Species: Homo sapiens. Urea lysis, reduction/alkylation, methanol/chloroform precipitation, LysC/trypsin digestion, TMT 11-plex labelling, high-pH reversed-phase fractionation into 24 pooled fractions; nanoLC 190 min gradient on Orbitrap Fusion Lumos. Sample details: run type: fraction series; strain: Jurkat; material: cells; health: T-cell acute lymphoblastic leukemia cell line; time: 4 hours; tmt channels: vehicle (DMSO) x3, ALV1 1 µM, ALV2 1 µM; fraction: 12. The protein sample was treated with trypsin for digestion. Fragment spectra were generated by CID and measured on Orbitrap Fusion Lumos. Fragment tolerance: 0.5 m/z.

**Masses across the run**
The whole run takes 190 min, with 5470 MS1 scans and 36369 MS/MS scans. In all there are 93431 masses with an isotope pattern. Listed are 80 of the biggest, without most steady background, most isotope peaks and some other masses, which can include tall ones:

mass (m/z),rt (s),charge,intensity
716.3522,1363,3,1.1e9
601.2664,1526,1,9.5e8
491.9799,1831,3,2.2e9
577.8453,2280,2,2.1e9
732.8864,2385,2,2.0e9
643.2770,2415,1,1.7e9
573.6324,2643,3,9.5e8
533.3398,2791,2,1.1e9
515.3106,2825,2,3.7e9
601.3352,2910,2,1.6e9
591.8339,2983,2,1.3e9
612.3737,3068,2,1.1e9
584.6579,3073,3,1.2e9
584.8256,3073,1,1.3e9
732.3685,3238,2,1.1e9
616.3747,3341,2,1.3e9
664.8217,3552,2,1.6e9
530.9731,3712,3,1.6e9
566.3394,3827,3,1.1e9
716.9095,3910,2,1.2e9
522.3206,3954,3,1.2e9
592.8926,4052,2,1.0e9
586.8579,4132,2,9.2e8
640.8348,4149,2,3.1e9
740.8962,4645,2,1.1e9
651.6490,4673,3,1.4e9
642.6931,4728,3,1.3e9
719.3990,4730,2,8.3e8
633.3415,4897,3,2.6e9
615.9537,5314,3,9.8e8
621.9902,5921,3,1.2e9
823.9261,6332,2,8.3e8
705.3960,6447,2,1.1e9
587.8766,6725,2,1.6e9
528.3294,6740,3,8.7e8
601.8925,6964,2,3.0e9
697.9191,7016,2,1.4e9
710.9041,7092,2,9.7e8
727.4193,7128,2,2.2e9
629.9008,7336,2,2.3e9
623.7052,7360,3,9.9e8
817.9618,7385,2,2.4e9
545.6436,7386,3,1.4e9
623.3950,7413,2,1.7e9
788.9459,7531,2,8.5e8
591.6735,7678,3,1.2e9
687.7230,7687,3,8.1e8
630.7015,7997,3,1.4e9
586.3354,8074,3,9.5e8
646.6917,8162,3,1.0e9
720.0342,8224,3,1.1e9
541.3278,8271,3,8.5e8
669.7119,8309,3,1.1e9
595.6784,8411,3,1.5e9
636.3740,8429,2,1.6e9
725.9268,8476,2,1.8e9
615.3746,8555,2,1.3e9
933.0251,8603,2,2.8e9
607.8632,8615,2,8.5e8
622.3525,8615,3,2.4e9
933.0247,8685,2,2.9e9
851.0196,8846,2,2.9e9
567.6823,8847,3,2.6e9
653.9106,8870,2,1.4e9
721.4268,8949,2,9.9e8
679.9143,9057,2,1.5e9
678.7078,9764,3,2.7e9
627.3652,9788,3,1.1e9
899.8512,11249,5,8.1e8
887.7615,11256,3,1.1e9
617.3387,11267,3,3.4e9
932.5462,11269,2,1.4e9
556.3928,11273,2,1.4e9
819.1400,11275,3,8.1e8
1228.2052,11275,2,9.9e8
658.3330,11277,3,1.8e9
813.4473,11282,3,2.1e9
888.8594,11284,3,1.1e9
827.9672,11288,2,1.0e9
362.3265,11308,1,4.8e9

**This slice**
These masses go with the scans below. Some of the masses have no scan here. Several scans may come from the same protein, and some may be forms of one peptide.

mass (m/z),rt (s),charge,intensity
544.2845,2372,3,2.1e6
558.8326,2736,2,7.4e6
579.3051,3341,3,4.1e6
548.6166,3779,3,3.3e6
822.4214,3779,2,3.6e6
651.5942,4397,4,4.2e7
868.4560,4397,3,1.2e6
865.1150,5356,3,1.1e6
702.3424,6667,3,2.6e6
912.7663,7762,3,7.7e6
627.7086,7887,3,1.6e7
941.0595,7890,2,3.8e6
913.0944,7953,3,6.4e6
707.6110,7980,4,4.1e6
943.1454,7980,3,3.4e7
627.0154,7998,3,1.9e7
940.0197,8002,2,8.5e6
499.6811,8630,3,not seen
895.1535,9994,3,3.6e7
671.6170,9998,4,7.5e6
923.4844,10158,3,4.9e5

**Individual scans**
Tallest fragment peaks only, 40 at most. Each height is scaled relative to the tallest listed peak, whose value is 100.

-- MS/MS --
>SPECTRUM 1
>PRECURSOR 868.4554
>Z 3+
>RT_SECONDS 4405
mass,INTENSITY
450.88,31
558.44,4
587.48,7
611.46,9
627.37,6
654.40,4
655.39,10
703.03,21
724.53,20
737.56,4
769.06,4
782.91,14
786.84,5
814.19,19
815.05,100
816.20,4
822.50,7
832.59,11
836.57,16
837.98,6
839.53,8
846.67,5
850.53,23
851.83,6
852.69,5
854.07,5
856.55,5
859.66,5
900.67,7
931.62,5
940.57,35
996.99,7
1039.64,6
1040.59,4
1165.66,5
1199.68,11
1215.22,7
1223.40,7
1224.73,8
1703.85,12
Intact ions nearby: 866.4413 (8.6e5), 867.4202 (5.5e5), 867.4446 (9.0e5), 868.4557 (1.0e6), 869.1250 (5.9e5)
Match: [+229.1629]-K[+229.1629]PTDGASSSN[+0.9840]C[+57.0215]VTDISHLVR - 95%
Peaks accounted for: [(815.05, "y15-H2O^2"), (940.57, "y8"), (450.88, "b4^2"), (703.03, "b10^2"), (724.53, "y6"), (782.91, "b11^2"), (1703.85, "y16"), (1199.68, "y10"), (832.59, "b12^2"), (611.46, "y5"), (839.53, "y7"), (900.67, "b4"), (1215.22, "b19^2"), (587.48, "b1"), (822.50, "y7-NH3"), (996.99, "b15^2"), (1039.64, "y9"), (931.62, "b14-H2O^2"), (1165.66, "b18^2"), (558.44, "b7^2")]

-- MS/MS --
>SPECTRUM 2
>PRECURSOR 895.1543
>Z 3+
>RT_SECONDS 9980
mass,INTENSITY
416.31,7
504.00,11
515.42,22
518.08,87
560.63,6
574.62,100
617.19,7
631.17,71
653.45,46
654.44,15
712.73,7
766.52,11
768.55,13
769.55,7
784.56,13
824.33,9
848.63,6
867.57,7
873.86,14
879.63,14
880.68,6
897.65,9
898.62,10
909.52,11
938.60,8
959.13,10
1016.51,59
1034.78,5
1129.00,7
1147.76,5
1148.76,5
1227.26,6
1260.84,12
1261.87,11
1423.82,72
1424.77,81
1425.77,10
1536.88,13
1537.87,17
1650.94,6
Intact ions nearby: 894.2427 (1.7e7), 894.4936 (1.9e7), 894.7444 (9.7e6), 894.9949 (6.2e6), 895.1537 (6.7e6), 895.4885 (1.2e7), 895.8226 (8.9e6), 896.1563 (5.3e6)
Match: [+229.1629]-DAVPATLHLLPC[+57.0215]EVAVDGPAPVGR - 99%
Peaks accounted for: [(574.62, "b9^2"), (518.08, "b8^2"), (1423.82, "y14"), (631.17, "b10^2"), (1016.51, "b17^2"), (653.45, "y7"), (515.42, "b3"), (654.44, "y7 13C"), (873.86, "b14^2"), (879.63, "b7-H2O"), (784.56, "b6"), (1536.88, "y15"), (768.55, "y8"), (1260.84, "b10"), (1261.87, "b10 13C"), (766.52, "b6-H2O"), (824.33, "b13^2"), (897.65, "b7"), (938.60, "y10"), (867.57, "y9"), (712.73, "y14^2"), (416.31, "b2"), (769.55, "y8 13C"), (1129.00, "b20^2"), (880.68, "b7-H2O 13C"), (1034.78, "b8"), (1147.76, "b9")]

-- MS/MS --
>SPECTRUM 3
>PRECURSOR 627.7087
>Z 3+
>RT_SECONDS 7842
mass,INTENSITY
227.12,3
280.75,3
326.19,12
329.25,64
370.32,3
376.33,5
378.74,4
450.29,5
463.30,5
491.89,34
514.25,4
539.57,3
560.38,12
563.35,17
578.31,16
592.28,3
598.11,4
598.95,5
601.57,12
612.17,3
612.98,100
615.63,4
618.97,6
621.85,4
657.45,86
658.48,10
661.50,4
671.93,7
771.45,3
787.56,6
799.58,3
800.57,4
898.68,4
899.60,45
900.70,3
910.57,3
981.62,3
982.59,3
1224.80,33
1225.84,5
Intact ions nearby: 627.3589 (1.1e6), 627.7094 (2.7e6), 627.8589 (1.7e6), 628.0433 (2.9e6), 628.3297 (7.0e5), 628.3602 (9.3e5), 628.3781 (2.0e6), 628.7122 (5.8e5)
Match: [+229.1629]-IEVSLQPEVPPSK[+229.1629] - 99%
Peaks accounted for: [(657.45, "y4"), (329.25, "y4^2"), (899.60, "b6"), (491.89, "y7^2"), (1224.80, "b9"), (563.35, "b8^2"), (560.38, "y3"), (450.29, "b6^2"), (1225.84, "b9 13C"), (376.33, "y1"), (463.30, "y2"), (621.85, "precursor-H2O^3"), (661.50, "b10^2"), (378.74, "y5^2"), (982.59, "y7"), (280.75, "y3^2"), (771.45, "b5"), (900.70, "b6 13C")]

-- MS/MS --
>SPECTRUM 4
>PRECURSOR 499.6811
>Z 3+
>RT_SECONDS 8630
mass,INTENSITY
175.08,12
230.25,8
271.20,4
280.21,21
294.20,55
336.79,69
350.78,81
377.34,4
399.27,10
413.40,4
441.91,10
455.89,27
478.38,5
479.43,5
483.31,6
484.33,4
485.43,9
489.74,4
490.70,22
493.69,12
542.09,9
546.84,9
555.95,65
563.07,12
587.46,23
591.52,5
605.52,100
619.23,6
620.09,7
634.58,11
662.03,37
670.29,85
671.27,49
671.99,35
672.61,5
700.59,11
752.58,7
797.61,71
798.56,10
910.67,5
Match: [+229.1629]-K[+229.1629]IPISLVLR - 98%
Peaks accounted for: [(605.52, "b7^2"), (350.78, "y6^2 or b2^2"), (797.61, "y7 or b3"), (555.95, "b6^2"), (294.20, "y5^2 or b1^2"), (662.03, "b8^2"), (455.89, "y8^2 or b4^2"), (587.46, "y5 or b1"), (493.69, "precursor-H2O^3"), (175.08, "y1"), (700.59, "b2 or y6"), (399.27, "y7^2 or b3^2"), (483.31, "y4-NH3"), (672.61, "a2"), (271.20, "y2-NH3")]

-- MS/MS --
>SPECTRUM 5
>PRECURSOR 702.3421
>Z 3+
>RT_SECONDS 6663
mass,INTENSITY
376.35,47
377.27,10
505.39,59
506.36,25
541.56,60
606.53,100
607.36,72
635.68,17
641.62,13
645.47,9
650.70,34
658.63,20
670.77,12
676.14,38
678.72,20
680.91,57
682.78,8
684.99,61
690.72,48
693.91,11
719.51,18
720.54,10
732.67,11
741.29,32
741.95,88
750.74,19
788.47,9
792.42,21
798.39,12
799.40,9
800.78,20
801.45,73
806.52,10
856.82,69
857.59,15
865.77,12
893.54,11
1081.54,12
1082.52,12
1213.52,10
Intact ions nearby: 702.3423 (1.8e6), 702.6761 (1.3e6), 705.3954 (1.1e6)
Match: [+229.1629]-MYC[+57.0215]NPDAMSSLTEK[+229.1629] - 99%
Peaks accounted for: [(606.53, "y3"), (684.99, "b10-H2O^2"), (541.56, "b7^2"), (505.39, "y2"), (376.35, "y1"), (650.70, "b9^2"), (741.29, "b11-H2O^2"), (800.78, "b12^2"), (750.74, "b11^2"), (719.51, "y4"), (865.77, "b13^2"), (1081.54, "b7"), (798.39, "b4"), (893.54, "y6"), (693.91, "b10^2"), (720.54, "y4 13C"), (377.27, "y1 13C"), (806.52, "y5"), (645.47, "y10-H2O^2"), (788.47, "y5-H2O")]

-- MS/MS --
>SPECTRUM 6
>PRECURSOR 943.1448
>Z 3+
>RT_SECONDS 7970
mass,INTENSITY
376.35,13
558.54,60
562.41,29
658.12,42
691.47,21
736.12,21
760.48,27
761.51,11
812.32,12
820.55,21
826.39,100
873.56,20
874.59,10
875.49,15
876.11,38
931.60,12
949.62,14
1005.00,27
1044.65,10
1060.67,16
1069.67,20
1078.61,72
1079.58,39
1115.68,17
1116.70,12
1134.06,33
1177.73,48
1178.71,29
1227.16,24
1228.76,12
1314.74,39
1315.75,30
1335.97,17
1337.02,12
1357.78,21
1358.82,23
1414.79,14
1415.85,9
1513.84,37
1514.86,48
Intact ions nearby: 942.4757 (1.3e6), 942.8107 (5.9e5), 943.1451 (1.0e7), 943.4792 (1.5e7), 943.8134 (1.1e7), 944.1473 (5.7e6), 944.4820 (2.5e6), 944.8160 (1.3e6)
Match: [+229.1629]-MENGVLGNALEGVHVEEEEGEK[+229.1629] - 99%
Peaks accounted for: [(826.39, "b14^2"), (1078.61, "y7"), (558.54, "b9^2"), (1177.73, "y8"), (658.12, "y9^2"), (1079.58, "y7 13C"), (1314.74, "y9"), (1513.84, "b13"), (1315.75, "y9 13C"), (562.41, "y3"), (1178.71, "y8 13C"), (760.48, "b5"), (1005.00, "b17^2"), (820.55, "y5"), (736.12, "y11^2"), (1357.78, "b11"), (691.47, "y4"), (873.56, "b6"), (1115.68, "b9"), (875.49, "b15^2"), (1414.79, "b12"), (949.62, "y6 or y15^2"), (376.35, "y1"), (1116.70, "b9 13C"), (1228.76, "b10"), (761.51, "b5 13C"), (874.59, "b6 13C"), (1044.65, "b8"), (1415.85, "b12 13C")]

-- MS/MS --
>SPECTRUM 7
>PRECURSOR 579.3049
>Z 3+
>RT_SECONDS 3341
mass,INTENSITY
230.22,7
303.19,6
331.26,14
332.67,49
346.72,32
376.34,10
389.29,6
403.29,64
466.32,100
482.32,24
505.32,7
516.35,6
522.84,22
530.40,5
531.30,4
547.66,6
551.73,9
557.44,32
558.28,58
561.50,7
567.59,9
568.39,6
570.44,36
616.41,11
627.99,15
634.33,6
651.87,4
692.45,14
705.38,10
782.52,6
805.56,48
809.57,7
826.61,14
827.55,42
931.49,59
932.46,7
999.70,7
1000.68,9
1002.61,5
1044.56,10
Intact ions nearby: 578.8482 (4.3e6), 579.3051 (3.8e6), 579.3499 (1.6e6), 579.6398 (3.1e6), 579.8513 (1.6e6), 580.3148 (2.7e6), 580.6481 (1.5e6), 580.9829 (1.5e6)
Match: [+229.1629]-DHPLLPEAEAC[+57.0215]VR - 99%
Peaks accounted for: [(466.32, "y8^2"), (403.29, "b5^2"), (931.49, "y8"), (805.56, "b5"), (570.44, "y10-H2O^2"), (346.72, "b4^2"), (482.32, "b2"), (522.84, "y9^2"), (627.99, "y11^2"), (692.45, "b4"), (616.41, "b9^2"), (705.38, "y6"), (1044.56, "y9"), (551.73, "b8^2"), (561.50, "b3-H2O"), (932.46, "y8 13C"), (505.32, "y4"), (634.33, "y5"), (516.35, "b7^2"), (651.87, "b10^2")]

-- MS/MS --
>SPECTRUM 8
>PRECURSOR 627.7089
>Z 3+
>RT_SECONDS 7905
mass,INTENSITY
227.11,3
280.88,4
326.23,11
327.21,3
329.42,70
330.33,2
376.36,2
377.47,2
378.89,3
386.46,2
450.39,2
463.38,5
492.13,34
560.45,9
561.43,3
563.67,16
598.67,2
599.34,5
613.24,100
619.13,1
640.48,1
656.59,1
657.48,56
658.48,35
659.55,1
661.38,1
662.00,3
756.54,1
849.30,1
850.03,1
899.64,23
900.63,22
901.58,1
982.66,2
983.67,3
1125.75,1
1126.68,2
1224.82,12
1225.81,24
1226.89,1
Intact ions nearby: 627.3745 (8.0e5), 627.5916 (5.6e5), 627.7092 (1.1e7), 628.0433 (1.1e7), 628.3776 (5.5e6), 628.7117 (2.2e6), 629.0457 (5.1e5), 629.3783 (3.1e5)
The same precursor as scan 3. Recurring here: that scan's y2, y3, y3^2, y4, y4^2, y5^2, y7 and y7^2.
Match: [+229.1629]-IEVSLQPEVPPSK[+229.1629] - 99%
Peaks accounted for: [(613.24, "b9^2"), (329.42, "y4^2"), (657.48, "y4"), (492.13, "y7^2"), (899.64, "b6"), (563.67, "b8^2"), (1224.82, "b9"), (560.45, "y3"), (463.38, "y2"), (280.88, "y3^2"), (561.43, "y3 13C"), (378.89, "y5^2"), (982.66, "y7"), (376.36, "y1"), (1125.75, "b8"), (756.54, "y5")]

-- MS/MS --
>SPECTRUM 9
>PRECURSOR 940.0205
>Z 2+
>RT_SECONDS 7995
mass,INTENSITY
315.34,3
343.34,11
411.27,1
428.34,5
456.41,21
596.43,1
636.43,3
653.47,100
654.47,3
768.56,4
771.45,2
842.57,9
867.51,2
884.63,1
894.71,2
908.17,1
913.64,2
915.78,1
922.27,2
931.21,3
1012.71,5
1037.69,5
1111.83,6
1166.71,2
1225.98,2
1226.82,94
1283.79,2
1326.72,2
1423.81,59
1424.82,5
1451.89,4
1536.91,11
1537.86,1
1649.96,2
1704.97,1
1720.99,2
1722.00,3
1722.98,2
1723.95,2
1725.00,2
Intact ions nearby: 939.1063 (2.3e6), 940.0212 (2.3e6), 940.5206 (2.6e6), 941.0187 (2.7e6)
Compared with scan 2, the neutral mass is about 804.41 Da lighter. Recurring here: that scan's y7, y8, y14 and y15. Moved by the same mass: that scan's b9 to 343.34 (b1 here), b10 to 456.41 (b2 here).
Match: [+229.1629]-LLPC[+57.0215]EVAVDGPAPVGR - 99%
Peaks accounted for: [(653.47, "y7"), (1226.82, "b9"), (1423.81, "y14"), (456.41, "b2"), (1536.91, "y15"), (343.34, "b1"), (842.57, "b5"), (1111.83, "b8"), (1037.69, "y11"), (1012.71, "b7"), (1424.82, "y14 13C"), (428.34, "y4"), (768.56, "y8"), (1451.89, "b12"), (636.43, "y7-NH3"), (315.34, "a1"), (654.47, "y7 13C"), (931.21, "precursor-H2O^2"), (1283.79, "b10"), (596.43, "y6"), (1704.97, "b15"), (1537.86, "y15 13C")]

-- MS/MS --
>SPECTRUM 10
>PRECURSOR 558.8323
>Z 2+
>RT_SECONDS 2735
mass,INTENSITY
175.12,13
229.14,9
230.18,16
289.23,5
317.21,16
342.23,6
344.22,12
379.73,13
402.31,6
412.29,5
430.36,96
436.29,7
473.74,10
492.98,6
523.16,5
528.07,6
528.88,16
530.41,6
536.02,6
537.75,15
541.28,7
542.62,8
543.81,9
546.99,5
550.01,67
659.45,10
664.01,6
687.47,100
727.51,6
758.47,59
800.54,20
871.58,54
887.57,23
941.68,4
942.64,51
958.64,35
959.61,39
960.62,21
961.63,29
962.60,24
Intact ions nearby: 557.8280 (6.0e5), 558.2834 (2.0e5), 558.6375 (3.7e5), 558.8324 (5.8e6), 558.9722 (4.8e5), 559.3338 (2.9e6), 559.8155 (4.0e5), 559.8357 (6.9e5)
Match: [+229.1629]-SIQEALAR - 99%
Peaks accounted for: [(687.47, "y6"), (430.36, "y4 or b2"), (550.01, "precursor-H2O^2"), (758.47, "b5"), (871.58, "b6"), (942.64, "b7"), (800.54, "y7"), (317.21, "b1"), (175.12, "y1"), (344.22, "y6^2"), (659.45, "a4"), (229.14, "y2-NH3"), (402.31, "a2"), (530.41, "a3"), (342.23, "y3-NH3"), (289.23, "a1")]

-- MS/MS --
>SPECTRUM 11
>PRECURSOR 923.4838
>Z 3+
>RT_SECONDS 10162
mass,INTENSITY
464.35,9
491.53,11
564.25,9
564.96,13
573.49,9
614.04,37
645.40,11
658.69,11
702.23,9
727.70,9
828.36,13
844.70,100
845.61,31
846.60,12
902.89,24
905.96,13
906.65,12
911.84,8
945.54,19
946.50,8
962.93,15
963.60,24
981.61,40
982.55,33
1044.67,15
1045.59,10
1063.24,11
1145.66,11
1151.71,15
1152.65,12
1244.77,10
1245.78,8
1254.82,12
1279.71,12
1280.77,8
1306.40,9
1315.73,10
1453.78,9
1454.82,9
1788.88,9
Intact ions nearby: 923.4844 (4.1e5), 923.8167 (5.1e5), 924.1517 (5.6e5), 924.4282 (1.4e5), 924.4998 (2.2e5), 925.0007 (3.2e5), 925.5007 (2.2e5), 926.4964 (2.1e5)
Match: [+229.1629]-WNDNSVVTVASSGAGIHPLC[+57.0215]LVSR - 90%
Peaks accounted for: [(844.70, "y7"), (981.61, "y8"), (845.61, "y7 13C"), (945.54, "b6"), (962.93, "b17^2"), (1151.71, "y10"), (1044.67, "b7"), (828.36, "b5-H2O"), (1152.65, "y10 13C"), (1279.71, "y12"), (1145.66, "b8"), (645.40, "b3"), (491.53, "y8^2"), (1045.59, "b7 13C"), (1315.73, "b10"), (1244.77, "b9"), (1454.82, "y14 13C"), (573.49, "b8^2"), (727.70, "y14^2"), (1453.78, "y14"), (1280.77, "y12 13C"), (946.50, "b6 13C"), (1245.78, "b9 13C")]

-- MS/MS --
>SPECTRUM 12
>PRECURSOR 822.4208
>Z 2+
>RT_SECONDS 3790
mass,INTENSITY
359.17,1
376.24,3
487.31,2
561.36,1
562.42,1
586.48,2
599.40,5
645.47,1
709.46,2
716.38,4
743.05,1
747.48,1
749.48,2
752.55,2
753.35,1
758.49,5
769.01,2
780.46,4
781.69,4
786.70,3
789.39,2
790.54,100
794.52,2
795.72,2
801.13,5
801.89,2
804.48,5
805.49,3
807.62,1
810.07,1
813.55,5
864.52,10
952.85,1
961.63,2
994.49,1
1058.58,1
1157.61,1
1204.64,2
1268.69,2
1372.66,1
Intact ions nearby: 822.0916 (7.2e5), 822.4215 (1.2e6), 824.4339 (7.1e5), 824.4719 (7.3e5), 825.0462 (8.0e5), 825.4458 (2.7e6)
Match: [+229.1629]-EQVYDAM[+15.9949]GEK[+229.1629] - 90%
Peaks accounted for: [(864.52, "b5"), (813.55, "precursor-H2O^2"), (780.46, "y5"), (376.24, "y1"), (749.48, "b4"), (709.46, "y4"), (562.42, "y3")]

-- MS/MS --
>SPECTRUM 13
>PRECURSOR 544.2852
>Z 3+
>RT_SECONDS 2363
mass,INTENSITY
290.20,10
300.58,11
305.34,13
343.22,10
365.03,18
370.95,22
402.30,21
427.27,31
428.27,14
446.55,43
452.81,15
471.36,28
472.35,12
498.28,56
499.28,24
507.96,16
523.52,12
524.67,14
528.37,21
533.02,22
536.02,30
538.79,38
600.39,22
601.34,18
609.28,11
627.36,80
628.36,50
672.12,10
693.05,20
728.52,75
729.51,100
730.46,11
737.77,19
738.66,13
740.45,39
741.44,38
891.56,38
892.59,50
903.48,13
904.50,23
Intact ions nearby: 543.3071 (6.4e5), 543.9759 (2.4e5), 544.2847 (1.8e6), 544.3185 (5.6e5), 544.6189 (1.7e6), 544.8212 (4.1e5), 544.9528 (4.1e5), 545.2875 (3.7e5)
Match: [+229.1629]-LQEQYLEAHDR - 99%
Peaks accounted for: [(627.36, "y5"), (728.52, "b4"), (498.28, "y4"), (446.55, "b5^2"), (740.45, "y6"), (891.56, "b5"), (427.27, "y3"), (471.36, "b2"), (499.28, "y4 13C"), (370.95, "y6^2"), (600.39, "b3"), (903.48, "y7"), (305.34, "y5-H2O^2"), (343.22, "b1"), (290.20, "y2")]

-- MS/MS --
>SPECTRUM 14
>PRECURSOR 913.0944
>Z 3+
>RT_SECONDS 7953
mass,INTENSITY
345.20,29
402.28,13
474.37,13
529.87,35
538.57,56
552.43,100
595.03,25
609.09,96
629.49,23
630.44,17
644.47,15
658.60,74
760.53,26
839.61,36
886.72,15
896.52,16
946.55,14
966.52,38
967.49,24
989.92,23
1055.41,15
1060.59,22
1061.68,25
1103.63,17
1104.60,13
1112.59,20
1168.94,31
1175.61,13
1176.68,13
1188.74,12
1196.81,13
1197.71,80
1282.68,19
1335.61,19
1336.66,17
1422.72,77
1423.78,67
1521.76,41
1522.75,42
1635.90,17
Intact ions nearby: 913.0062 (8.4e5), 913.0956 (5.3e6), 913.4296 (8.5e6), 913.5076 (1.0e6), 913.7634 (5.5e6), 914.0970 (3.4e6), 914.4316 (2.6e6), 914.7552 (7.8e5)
Match: [+229.1629]-NGETYN[+0.9840]GHLVSC[+57.0215]DNWMNINLR - 80%; alternatively [+229.1629]-N[+0.9840]GETYNGHLVSC[+57.0215]DNWMNINLR - 15%
Localization is not certain.
Peaks accounted for, taking the likeliest candidate: [(552.43, "b8^2"), (609.09, "b9^2"), (1197.71, "y20^2"), (1422.72, "y11"), (658.60, "b10^2"), (1423.78, "y11 13C"), (1522.75, "y12 13C"), (1521.76, "y12"), (966.52, "b7"), (839.61, "b13^2"), (1168.94, "b18^2 or y19^2"), (760.53, "y6"), (967.49, "b7 13C"), (989.92, "b15^2"), (629.49, "y5"), (1060.59, "y8"), (1335.61, "y10"), (1336.66, "y10 13C"), (896.52, "b14^2"), (1055.41, "b16^2"), (886.72, "y14^2"), (946.55, "y7"), (1175.61, "y9"), (402.28, "y3"), (1188.74, "y20-H2O^2 or a9")]

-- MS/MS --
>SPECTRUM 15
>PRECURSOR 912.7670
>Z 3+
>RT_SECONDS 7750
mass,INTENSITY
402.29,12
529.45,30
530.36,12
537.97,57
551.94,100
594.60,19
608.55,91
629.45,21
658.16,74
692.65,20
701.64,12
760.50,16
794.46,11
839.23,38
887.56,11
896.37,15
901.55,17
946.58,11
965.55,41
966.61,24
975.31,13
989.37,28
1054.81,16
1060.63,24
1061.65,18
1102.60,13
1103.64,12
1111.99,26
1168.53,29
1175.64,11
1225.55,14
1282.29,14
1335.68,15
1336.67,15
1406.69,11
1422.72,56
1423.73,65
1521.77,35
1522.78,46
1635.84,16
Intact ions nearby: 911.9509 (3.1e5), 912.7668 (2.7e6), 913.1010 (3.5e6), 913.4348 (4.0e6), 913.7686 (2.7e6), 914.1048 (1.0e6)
Match: [+229.1629]-NGETYNGHLVSC[+57.0215]DNWMNINLR - 99%
Peaks accounted for: [(551.94, "b8^2"), (608.55, "b9^2"), (658.16, "b10^2"), (1422.72, "y11"), (965.55, "b7"), (839.23, "b13^2"), (1521.77, "y12"), (989.37, "b15^2"), (966.61, "b7 13C"), (1060.63, "y8"), (629.45, "y5"), (692.65, "b11-H2O^2"), (1061.65, "y8 13C"), (760.50, "y6"), (1054.81, "b16^2"), (896.37, "b14^2"), (1335.68, "y10"), (1336.67, "y10 13C"), (1102.60, "b8"), (402.29, "y3"), (701.64, "b11^2"), (1175.64, "y9"), (794.46, "b5"), (946.58, "y7")]

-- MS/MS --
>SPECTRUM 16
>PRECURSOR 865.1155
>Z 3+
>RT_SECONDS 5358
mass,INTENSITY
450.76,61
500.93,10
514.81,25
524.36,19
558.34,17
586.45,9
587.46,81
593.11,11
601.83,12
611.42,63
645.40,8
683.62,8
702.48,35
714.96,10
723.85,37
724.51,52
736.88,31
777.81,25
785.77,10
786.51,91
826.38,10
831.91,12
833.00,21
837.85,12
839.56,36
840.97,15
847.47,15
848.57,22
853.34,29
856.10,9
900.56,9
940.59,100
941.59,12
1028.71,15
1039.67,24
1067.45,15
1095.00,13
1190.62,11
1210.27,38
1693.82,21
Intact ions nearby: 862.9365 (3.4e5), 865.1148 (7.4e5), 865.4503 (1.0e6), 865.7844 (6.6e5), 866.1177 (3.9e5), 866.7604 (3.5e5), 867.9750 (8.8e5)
Against scan 1, this peptide measures about 10.02 Da lighter. The peaks in common include that scan's b4, b4^2, b7^2, y5, y6, y7, y8 and y9. Shifted by that mass, divided by the ion's charge: scan 1's b11^2 to 777.81, b19^2 to 1210.27, y16 to 1693.82.
Match: [+229.1629]-K[+229.1629]PTDGASSSNC[+47.9847]VTDISHLVR - 90%
Peaks accounted for: [(940.59, "y8"), (587.46, "b1"), (611.42, "y5"), (450.76, "b4^2"), (724.51, "y6"), (1210.27, "b19^2"), (839.56, "y7"), (702.48, "b10^2"), (777.81, "b11^2"), (514.81, "b6^2"), (1039.67, "y9"), (1693.82, "y16"), (524.36, "y4"), (558.34, "b7^2"), (847.47, "y16^2"), (1028.71, "b6"), (1095.00, "b17-H2O^2"), (941.59, "y8 13C"), (601.83, "b8^2"), (1190.62, "y10"), (900.56, "b4"), (645.40, "b9^2")]

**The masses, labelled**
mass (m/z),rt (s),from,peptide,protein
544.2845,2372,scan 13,[+229.1629]-LQEQYLEAHDR,NASP
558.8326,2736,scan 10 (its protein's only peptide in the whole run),[+229.1629]-SIQEALAR,ZGPAT (rests on one peptide)
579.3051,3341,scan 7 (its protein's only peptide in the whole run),[+229.1629]-DHPLLPEAEAC[+57.0215]VR,FBH1 (rests on one peptide)
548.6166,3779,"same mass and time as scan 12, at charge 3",[+229.1629]-EQVYDAM[+15.9949]GEK[+229.1629],NASP
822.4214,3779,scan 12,[+229.1629]-EQVYDAM[+15.9949]GEK[+229.1629],NASP
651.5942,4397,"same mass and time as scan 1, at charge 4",[+229.1629]-K[+229.1629]PTDGASSSN[+0.9840]C[+57.0215]VTDISHLVR,NASP
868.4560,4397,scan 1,[+229.1629]-K[+229.1629]PTDGASSSN[+0.9840]C[+57.0215]VTDISHLVR,NASP
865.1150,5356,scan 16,[+229.1629]-K[+229.1629]PTDGASSSNC[+47.9847]VTDISHLVR,NASP
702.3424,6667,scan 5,[+229.1629]-MYC[+57.0215]NPDAMSSLTEK[+229.1629],KNL1
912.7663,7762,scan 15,[+229.1629]-NGETYNGHLVSC[+57.0215]DNWMNINLR,LSM4
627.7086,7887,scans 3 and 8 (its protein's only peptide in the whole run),[+229.1629]-IEVSLQPEVPPSK[+229.1629],NOL11 (rests on one peptide)
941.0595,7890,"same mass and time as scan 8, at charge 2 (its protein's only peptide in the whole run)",[+229.1629]-IEVSLQPEVPPSK[+229.1629],NOL11 (rests on one peptide)
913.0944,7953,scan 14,[+229.1629]-NGETYN[+0.9840]GHLVSC[+57.0215]DNWMNINLR (site uncertain),LSM4
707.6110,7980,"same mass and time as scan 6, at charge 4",[+229.1629]-MENGVLGNALEGVHVEEEEGEK[+229.1629],NASP
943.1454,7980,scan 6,[+229.1629]-MENGVLGNALEGVHVEEEEGEK[+229.1629],NASP
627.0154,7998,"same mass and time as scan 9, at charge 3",[+229.1629]-LLPC[+57.0215]EVAVDGPAPVGR,RNASEH2C
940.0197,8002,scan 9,[+229.1629]-LLPC[+57.0215]EVAVDGPAPVGR,RNASEH2C
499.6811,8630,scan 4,[+229.1629]-K[+229.1629]IPISLVLR,OXSR1
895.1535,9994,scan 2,[+229.1629]-DAVPATLHLLPC[+57.0215]EVAVDGPAPVGR,RNASEH2C
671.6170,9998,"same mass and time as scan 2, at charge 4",[+229.1629]-DAVPATLHLLPC[+57.0215]EVAVDGPAPVGR,RNASEH2C
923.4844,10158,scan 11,[+229.1629]-WNDNSVVTVASSGAGIHPLC[+57.0215]LVSR,ERCC6 (or a close relative)

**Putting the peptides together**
- Scans 1, 6, 12, 13 and 16: 4 peptides of Nuclear autoantigenic sperm protein (NASP, P49321). These scans cover residues 101-122, 145-154, 571-581 and 698-717 of its 788 residues.
- Scans 2 and 9: 2 peptides of Ribonuclease H2 subunit C (RNASEH2C, Q8TDP1). These scans cover residues 23-46 of its 164 residues.